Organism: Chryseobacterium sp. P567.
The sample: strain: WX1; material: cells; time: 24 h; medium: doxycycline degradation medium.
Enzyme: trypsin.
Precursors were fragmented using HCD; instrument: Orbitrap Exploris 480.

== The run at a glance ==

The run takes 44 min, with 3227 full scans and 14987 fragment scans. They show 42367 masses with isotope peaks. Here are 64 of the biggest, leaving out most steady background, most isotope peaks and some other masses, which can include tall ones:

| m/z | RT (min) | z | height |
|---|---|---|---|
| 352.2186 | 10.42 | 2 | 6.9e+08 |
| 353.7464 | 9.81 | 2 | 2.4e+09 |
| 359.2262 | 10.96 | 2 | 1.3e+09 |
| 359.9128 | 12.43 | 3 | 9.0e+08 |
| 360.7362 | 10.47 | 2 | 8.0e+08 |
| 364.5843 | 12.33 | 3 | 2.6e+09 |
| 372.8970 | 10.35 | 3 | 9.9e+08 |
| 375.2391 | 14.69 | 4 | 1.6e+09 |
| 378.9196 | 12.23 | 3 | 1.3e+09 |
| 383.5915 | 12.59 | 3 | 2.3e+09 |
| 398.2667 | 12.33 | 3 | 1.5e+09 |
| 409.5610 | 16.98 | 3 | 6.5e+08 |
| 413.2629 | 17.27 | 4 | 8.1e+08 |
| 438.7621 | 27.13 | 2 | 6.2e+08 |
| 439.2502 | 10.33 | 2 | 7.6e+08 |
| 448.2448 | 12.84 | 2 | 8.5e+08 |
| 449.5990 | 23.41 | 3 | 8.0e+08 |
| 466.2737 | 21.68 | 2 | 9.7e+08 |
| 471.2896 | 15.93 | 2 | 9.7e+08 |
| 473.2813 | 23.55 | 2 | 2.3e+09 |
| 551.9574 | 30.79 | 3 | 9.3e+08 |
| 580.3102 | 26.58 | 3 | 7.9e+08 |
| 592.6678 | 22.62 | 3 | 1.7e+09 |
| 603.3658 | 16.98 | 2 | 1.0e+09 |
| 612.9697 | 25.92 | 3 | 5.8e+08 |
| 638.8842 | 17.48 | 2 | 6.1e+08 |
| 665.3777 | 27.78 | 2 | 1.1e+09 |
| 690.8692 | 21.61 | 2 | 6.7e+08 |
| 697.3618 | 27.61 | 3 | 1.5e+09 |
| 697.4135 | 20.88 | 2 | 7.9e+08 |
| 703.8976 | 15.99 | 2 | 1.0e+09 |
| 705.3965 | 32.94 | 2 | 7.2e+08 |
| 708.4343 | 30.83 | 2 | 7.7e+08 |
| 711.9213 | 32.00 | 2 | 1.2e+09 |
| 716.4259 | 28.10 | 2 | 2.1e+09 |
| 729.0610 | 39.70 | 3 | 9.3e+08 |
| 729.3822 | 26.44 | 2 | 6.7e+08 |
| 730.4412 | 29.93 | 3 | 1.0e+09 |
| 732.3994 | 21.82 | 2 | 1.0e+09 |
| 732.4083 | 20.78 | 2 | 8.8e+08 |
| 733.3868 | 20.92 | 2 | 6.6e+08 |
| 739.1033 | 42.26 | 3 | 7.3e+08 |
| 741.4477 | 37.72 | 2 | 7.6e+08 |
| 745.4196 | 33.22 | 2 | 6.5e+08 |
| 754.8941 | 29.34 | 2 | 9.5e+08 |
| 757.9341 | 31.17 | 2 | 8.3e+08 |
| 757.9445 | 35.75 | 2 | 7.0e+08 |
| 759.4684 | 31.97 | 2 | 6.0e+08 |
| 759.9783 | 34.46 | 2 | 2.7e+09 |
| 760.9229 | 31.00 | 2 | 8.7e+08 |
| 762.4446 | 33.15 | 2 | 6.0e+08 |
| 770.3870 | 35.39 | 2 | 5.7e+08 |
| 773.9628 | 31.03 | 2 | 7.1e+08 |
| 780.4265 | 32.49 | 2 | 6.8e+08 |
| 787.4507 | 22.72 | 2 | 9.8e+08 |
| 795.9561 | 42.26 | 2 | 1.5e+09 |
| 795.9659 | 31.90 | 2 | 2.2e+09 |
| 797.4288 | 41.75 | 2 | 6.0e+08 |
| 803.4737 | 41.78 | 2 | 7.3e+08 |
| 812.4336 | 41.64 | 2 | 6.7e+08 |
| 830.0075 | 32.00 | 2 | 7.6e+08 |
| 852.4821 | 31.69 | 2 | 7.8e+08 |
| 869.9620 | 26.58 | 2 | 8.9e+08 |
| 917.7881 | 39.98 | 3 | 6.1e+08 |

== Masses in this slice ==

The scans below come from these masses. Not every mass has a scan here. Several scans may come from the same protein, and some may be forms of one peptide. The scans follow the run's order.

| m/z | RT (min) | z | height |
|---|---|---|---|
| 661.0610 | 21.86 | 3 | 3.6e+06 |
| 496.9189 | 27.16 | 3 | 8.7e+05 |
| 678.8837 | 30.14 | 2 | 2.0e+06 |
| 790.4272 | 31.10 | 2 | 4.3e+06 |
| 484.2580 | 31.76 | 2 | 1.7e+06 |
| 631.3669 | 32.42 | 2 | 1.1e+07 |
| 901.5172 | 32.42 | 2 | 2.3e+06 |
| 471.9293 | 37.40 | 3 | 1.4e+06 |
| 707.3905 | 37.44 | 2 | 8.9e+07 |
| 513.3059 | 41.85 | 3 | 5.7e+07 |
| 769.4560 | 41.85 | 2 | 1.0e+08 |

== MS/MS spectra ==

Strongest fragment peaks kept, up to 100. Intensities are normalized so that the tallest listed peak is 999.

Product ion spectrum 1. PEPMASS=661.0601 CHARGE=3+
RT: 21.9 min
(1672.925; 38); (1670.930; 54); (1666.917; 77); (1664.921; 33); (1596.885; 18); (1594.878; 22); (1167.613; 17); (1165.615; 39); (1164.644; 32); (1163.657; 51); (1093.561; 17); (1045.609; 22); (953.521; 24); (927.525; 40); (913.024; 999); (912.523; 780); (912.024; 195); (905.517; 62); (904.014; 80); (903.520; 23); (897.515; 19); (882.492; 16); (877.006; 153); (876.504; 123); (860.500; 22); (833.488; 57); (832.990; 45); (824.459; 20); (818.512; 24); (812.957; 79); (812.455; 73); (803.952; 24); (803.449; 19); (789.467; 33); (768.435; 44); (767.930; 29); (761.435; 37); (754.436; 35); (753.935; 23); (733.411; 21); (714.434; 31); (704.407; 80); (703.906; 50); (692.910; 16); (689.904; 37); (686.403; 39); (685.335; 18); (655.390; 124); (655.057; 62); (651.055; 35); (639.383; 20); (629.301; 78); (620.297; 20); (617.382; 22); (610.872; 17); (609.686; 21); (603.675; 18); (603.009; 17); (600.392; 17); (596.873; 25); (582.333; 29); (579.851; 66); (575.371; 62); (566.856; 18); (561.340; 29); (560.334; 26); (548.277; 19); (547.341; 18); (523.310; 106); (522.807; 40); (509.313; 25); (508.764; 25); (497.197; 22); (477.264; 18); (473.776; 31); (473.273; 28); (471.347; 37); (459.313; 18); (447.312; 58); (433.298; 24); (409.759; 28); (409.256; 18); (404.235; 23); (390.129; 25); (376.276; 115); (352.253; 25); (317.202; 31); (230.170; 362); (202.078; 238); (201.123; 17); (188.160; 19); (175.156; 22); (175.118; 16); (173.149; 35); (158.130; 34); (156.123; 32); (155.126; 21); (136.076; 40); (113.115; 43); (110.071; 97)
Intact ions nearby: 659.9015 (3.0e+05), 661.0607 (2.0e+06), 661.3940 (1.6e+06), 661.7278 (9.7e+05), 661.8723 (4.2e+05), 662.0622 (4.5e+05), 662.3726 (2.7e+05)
Possible sequences: no peptide assigned

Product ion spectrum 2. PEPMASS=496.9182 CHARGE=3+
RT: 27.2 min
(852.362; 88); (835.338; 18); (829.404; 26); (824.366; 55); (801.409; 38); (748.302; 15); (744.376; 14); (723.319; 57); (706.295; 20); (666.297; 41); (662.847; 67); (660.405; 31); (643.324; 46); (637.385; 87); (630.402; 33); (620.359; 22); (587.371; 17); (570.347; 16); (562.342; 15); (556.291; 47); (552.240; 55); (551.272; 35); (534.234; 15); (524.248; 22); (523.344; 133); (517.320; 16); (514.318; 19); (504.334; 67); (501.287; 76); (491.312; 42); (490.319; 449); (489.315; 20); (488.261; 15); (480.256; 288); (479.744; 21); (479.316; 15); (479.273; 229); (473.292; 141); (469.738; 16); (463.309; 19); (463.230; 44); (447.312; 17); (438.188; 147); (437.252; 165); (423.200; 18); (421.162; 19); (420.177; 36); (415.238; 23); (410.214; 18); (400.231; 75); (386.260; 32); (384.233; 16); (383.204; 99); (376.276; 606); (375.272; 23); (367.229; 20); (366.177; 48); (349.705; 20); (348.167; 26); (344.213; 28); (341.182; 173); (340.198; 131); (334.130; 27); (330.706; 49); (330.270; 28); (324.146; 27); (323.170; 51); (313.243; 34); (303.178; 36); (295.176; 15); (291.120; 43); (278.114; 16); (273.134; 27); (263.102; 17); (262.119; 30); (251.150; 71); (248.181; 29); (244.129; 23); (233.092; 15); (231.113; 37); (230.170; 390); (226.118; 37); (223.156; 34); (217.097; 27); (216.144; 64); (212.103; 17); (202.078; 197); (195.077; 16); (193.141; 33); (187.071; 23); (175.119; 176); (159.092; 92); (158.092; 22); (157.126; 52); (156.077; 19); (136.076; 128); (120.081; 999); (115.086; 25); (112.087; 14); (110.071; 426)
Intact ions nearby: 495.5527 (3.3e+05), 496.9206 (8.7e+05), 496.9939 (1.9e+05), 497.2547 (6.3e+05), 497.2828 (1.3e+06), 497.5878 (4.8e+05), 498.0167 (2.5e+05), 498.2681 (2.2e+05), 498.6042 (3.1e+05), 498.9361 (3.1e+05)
Possible sequences:
1. NWHLDGEFNK[+229.1629] [99%]
Protein: Diacylglycerol kinase (EU348_09090, A0A411DU42, Chryseobacterium indologenes)
Peak labels:
* 376.276 = y1
* 490.319 = y2
* 637.385 = y3
* 469.738 = y6++
* 438.188 = b3
* 551.272 = b4
* 666.297 = b5
* 723.319 = b6
* 852.362 = b7
* 473.292 = y2-NH3
* 620.359 = y3-NH3
* 420.177 = b3-H2O
* 421.162 = b3-NH3
* 706.295 = b6-NH3
* 835.338 = b7-NH3
* 273.134 = a2
* 824.366 = a7
* 187.071 = int(GE)
* 223.156 = int(HL-CO)
* 251.150 = int(HL)
* 262.119 = int(FN)
* 324.146 = int(WH)
* 366.177 = int(HLD)
* 423.200 = int(HLDG)
* 110.071 = immonium H
* 120.081 = immonium F
* 159.092 = immonium W
* 230.170 = whole tag

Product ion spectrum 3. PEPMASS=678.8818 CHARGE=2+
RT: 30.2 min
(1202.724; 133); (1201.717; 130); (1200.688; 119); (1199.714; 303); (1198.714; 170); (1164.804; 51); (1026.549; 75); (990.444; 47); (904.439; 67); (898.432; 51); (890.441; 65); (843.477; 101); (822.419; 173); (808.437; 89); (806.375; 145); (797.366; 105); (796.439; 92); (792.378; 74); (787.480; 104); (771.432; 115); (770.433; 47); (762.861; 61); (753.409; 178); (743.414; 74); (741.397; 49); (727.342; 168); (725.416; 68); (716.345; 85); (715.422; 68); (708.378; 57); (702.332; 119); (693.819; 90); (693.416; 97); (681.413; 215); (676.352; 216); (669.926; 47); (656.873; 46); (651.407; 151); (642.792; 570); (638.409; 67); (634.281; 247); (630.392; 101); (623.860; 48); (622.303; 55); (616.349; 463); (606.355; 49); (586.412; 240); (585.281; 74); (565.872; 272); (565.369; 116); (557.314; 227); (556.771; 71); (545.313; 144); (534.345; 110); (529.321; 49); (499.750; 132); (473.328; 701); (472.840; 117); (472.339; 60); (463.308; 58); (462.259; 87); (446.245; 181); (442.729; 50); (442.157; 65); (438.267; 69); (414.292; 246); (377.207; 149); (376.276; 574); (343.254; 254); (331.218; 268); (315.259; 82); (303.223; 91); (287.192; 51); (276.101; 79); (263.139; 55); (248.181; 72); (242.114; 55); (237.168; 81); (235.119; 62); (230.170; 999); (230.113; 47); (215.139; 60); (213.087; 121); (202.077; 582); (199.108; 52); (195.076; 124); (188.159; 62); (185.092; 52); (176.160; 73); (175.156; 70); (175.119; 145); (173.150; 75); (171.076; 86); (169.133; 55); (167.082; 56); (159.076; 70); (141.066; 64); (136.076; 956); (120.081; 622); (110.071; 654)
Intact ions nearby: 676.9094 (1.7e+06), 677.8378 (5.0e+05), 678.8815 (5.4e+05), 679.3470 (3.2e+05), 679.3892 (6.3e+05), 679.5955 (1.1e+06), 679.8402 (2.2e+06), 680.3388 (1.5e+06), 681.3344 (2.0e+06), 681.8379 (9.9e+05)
Possible sequences:
1. [+229.1629]-TMVDFGTK[+229.1629] [85%]
Protein: Multifunctional fusion protein (fabZ, A0A411DJN2, Chryseobacterium indologenes)
Peak labels:
* 376.276 = y1
* 534.345 = y3
* 681.413 = y4
* 796.439 = y5
* 1026.549 = y7
* 331.218 = b1
* 462.259 = b2
* 676.352 = b4
* 303.223 = a1
* 120.081 = immonium F
* 230.170 = whole tag

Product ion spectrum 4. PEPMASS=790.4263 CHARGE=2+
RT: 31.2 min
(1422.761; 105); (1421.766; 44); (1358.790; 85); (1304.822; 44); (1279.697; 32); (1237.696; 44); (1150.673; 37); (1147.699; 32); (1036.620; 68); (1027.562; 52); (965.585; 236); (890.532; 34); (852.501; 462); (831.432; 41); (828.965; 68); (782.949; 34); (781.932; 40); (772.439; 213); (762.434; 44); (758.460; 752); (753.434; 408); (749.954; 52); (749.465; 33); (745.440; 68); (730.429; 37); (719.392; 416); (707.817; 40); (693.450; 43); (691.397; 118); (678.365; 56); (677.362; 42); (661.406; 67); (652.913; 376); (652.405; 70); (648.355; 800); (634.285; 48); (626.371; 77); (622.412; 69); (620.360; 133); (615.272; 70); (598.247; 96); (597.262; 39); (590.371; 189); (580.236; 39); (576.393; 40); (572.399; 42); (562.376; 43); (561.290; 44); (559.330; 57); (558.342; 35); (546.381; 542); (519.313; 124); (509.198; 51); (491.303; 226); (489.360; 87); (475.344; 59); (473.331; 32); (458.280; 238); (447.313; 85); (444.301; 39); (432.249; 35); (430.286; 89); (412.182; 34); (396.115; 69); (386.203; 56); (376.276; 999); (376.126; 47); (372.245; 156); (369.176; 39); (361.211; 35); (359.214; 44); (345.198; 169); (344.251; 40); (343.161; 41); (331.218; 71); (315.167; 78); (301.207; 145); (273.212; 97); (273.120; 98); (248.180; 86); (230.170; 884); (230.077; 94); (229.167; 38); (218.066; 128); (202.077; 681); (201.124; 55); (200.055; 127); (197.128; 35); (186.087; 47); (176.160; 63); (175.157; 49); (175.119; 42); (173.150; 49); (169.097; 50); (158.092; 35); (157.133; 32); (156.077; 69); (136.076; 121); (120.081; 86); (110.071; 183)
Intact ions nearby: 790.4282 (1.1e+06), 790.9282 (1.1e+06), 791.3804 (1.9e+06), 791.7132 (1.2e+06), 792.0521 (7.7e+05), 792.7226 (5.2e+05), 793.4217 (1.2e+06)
Possible sequences:
1. GGDISNAIVYVDK[+229.1629] [99%]
Protein: Multifunctional fusion protein (fabZ, A0A411DJN2, Chryseobacterium indologenes)
Peak labels:
* 376.276 = y1
* 491.303 = y2
* 590.371 = y3
* 753.434 = y4
* 852.501 = y5
* 965.585 = y6
* 1036.620 = y7
* 1150.673 = y8
* 1237.696 = y9
* 230.077 = b3
* 343.161 = b4
* 615.272 = b7
* 412.182 = b5-H2O
* 597.262 = b7-H2O
* 598.247 = b7-NH3
* 315.167 = a4
* 273.120 = int(SNA)
* 386.203 = int(ISNA)
* 136.076 = immonium Y
* 230.170 = whole tag

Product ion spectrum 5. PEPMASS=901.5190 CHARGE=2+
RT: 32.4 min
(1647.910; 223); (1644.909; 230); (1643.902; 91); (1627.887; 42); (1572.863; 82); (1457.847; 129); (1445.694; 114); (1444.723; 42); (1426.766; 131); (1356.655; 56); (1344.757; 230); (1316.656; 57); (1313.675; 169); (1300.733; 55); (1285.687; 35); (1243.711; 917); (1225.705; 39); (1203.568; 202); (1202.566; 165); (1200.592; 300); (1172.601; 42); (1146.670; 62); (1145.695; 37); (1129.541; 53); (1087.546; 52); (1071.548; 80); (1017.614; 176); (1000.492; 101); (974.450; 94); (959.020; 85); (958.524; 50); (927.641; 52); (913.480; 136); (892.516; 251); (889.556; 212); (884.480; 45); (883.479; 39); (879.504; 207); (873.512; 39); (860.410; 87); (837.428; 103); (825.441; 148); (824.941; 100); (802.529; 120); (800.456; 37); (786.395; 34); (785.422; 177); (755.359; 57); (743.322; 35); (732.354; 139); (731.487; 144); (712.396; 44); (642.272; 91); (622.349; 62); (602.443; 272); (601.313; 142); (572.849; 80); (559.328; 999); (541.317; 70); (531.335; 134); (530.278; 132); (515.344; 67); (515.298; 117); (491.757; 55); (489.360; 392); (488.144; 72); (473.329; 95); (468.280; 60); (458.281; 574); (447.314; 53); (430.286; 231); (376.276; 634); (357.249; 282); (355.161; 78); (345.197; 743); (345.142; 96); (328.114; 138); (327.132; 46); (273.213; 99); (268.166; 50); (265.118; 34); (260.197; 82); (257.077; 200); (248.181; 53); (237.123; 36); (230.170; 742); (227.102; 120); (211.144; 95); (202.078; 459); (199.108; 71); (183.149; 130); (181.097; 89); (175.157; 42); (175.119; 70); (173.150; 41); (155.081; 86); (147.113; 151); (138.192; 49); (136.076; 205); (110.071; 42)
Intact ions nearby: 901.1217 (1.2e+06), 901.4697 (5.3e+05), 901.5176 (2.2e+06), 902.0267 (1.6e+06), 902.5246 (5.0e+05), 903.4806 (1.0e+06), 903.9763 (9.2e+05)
Possible sequences:
1. [+229.1629]-DITPEQSAEILK[+229.1629] [99%]
Protein: Galactose-1-phosphate uridylyltransferase (SAMN05421785_1181, A0A1N7QTQ3, Chryseobacterium gambrini)
Peak labels:
* 376.276 = y1
* 489.360 = y2
* 602.443 = y3
* 731.487 = y4
* 802.529 = y5
* 889.556 = y6
* 1017.614 = y7
* 1243.711 = y9
* 1344.757 = y10
* 1457.847 = y11
* 345.197 = b1
* 458.281 = b2
* 559.328 = b3
* 785.422 = b5
* 913.480 = b6
* 1071.548 = b8
* 1200.592 = b9
* 1313.675 = b10
* 1426.766 = b11
* 1225.705 = y9-H2O
* 541.317 = b3-H2O
* 430.286 = a2
* 531.335 = a3
* 1172.601 = a9
* 1285.687 = a10
* 892.516 = prec-H2O++
* 181.097 = int(TP-H2O)
* 199.108 = int(TP)
* 227.102 = int(PE)
* 327.132 = int(EQS-H2O)
* 345.142 = int(EQS)
* 355.161 = int(PEQ)
* 642.272 = int(PEQSAE)
* 230.170 = whole tag

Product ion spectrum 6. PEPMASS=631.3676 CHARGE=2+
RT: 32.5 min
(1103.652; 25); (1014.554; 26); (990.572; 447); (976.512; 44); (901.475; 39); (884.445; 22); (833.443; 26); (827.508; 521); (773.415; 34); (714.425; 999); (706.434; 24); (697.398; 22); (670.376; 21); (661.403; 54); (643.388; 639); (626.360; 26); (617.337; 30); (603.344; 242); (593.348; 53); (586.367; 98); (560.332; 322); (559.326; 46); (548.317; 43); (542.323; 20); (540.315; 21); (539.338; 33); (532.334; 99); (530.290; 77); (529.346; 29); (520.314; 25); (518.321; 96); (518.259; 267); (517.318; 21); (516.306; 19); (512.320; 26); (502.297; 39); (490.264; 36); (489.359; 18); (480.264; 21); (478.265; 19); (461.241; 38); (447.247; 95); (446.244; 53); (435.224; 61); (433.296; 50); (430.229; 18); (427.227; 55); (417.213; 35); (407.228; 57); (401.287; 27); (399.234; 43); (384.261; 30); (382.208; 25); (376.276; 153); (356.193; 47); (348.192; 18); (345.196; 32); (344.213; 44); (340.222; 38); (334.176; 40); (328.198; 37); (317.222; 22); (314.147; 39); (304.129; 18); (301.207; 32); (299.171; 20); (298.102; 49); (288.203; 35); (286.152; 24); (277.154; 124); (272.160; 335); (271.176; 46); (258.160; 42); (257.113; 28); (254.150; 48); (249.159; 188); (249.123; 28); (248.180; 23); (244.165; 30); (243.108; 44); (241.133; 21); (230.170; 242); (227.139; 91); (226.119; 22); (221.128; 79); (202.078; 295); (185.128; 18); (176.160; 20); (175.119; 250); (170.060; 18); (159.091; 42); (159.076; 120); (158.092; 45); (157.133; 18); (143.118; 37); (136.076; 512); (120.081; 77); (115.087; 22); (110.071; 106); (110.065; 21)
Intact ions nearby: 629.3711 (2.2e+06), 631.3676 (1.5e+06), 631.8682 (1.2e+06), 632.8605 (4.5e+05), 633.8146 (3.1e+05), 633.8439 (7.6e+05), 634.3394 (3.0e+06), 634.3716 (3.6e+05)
Possible sequences:
1. TGIYLAGGGALLR [99%]
Protein: Cell shape-determining protein MreB (mreB, A0A1Z3W6U4, Chryseobacterium indologenes)
Peak labels:
* 175.119 = y1
* 288.203 = y2
* 401.287 = y3
* 529.346 = y5
* 586.367 = y6
* 643.388 = y7
* 714.425 = y8
* 827.508 = y9
* 990.572 = y10
* 1103.652 = y11
* 159.076 = b2
* 272.160 = b3
* 435.224 = b4
* 158.092 = y1-NH3
* 271.176 = y2-NH3
* 384.261 = y3-NH3
* 512.320 = y5-NH3
* 626.360 = y7-NH3
* 697.398 = y8-NH3
* 254.150 = b3-H2O
* 417.213 = b4-H2O
* 244.165 = a3
* 407.228 = a4
* 157.133 = int(LA-CO)
* 185.128 = int(LA)
* 243.108 = int(AGGG)
* 249.159 = int(IY-CO)
* 277.154 = int(IY)
* 299.171 = int(LAGG)
* 334.176 = int(GIY)
* 348.192 = int(YLA)
* 136.076 = immonium Y

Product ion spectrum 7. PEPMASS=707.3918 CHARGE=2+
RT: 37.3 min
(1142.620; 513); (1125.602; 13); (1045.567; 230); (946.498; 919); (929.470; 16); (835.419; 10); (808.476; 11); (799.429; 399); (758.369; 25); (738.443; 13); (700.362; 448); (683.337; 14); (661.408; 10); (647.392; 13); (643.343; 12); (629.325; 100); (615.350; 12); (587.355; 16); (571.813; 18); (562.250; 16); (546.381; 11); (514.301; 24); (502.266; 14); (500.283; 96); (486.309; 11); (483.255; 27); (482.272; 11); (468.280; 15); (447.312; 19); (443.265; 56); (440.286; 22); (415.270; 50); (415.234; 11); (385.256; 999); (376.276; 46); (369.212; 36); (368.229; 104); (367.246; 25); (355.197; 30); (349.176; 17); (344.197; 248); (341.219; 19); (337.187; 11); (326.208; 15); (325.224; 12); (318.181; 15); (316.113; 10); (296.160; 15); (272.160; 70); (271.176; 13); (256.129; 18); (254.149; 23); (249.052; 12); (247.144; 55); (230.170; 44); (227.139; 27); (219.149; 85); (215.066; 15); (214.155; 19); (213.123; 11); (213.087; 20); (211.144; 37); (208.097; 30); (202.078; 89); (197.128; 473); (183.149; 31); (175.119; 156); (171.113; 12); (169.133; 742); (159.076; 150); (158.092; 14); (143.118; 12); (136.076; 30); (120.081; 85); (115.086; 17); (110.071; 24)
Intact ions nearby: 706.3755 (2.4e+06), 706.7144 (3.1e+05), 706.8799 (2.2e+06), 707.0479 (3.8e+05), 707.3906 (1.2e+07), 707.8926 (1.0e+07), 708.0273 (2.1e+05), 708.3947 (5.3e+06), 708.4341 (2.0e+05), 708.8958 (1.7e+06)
Possible sequences:
1. TGLPVFVAEDPLR [99%]
Protein: Cell shape-determining protein MreB (mreB, A0A1Z3W6U4, Chryseobacterium indologenes)
Peak labels:
* 175.119 = y1
* 385.256 = y3
* 500.283 = y4
* 629.325 = y5
* 700.362 = y6
* 799.429 = y7
* 946.498 = y8
* 1045.567 = y9
* 1142.620 = y10
* 571.813 = y10++
* 159.076 = b2
* 272.160 = b3
* 369.212 = b4
* 468.280 = b5
* 615.350 = b6
* 158.092 = y1-NH3
* 271.176 = y2-NH3
* 367.246 = y3-H2O
* 368.229 = y3-NH3
* 482.272 = y4-H2O
* 483.255 = y4-NH3
* 683.337 = y6-NH3
* 929.470 = y8-NH3
* 1125.602 = y10-NH3
* 254.149 = b3-H2O
* 341.219 = a4
* 440.286 = a5
* 587.355 = a6
* 143.118 = int(GL-CO)
* 169.133 = int(PV-CO)
* 171.113 = int(GL)
* 183.149 = int(LP-CO)
* 197.128 = int(PV)
* 211.144 = int(LP)
* 213.087 = int(DP)
* 219.149 = int(VF-CO)
* 247.144 = int(VF)
* 316.113 = int(AED)
* 318.181 = int(FVA)
* 344.197 = int(PVF)
* 443.265 = int(PVFV)
* 514.301 = int(PVFVA)
* 643.343 = int(PVFVAE)
* 120.081 = immonium F

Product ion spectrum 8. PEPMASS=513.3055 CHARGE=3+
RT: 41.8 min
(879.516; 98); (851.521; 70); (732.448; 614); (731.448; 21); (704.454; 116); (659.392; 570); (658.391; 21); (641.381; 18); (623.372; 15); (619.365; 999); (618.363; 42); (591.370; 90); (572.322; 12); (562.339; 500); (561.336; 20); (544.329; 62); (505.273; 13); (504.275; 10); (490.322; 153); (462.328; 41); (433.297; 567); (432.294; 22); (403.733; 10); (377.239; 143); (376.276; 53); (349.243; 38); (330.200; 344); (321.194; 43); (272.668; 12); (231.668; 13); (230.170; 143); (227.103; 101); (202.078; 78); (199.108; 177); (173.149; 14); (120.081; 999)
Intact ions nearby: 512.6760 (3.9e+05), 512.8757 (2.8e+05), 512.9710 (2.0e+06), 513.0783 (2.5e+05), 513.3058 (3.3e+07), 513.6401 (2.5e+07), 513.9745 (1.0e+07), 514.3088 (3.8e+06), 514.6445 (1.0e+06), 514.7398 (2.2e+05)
Possible sequences:
1. [+229.1629]-FIELFPEGK[+229.1629] [99%]
Protein: Damage-inducible protein DinB (EU348_19345, A0A411DS84, Chryseobacterium indologenes)
Peak labels:
* 376.276 = y1
* 433.297 = y2
* 562.339 = y3
* 659.392 = y4
* 330.200 = y4++
* 403.733 = y5++
* 377.239 = b1
* 490.322 = b2
* 619.365 = b3
* 732.448 = b4
* 879.516 = b5
* 544.329 = y3-H2O
* 272.668 = y3-H2O++
* 641.381 = y4-H2O
* 321.194 = y4-H2O++
* 349.243 = a1
* 462.328 = a2
* 591.370 = a3
* 704.454 = a4
* 851.521 = a5
* 199.108 = int(PE-CO)
* 227.103 = int(PE)
* 120.081 = immonium F
* 230.170 = whole tag

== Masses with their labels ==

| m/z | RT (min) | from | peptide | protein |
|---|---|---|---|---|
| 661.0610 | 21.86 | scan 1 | unassigned | - |
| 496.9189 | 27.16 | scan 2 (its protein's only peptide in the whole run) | NWHLDGEFNK[+229.1629] | Diacylglycerol kinase (A0A411DU42) (rests on one peptide) |
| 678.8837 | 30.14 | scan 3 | [+229.1629]-TMVDFGTK[+229.1629] | fabZ |
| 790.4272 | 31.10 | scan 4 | GGDISNAIVYVDK[+229.1629] | fabZ |
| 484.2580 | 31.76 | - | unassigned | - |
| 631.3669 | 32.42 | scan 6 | TGIYLAGGGALLR | mreB |
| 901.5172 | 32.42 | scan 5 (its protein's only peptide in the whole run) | [+229.1629]-DITPEQSAEILK[+229.1629] | Galactose-1-phosphate uridylyltransferase (A0A1N7QTQ3) (rests on one peptide) |
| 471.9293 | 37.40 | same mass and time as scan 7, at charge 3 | TGLPVFVAEDPLR | mreB |
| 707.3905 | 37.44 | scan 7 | TGLPVFVAEDPLR | mreB |
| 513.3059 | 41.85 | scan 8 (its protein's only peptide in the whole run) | [+229.1629]-FIELFPEGK[+229.1629] | Damage-inducible protein DinB (A0A411DS84) (rests on one peptide) |
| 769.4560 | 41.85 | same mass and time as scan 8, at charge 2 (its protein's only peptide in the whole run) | [+229.1629]-FIELFPEGK[+229.1629] | Damage-inducible protein DinB (A0A411DS84) (rests on one peptide) |

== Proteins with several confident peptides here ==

- Scans 3 and 4: 2 peptides of Multifunctional fusion protein (fabZ, A0A411DJN2, Chryseobacterium indologenes). These scans cover residues 159-166 and 208-220 of its 465 residues.
- Scans 6 and 7: 2 peptides of Cell shape-determining protein MreB (mreB, A0A1Z3W6U4, Chryseobacterium indologenes). These scans cover residues 286-298 and 308-320 of its 341 residues.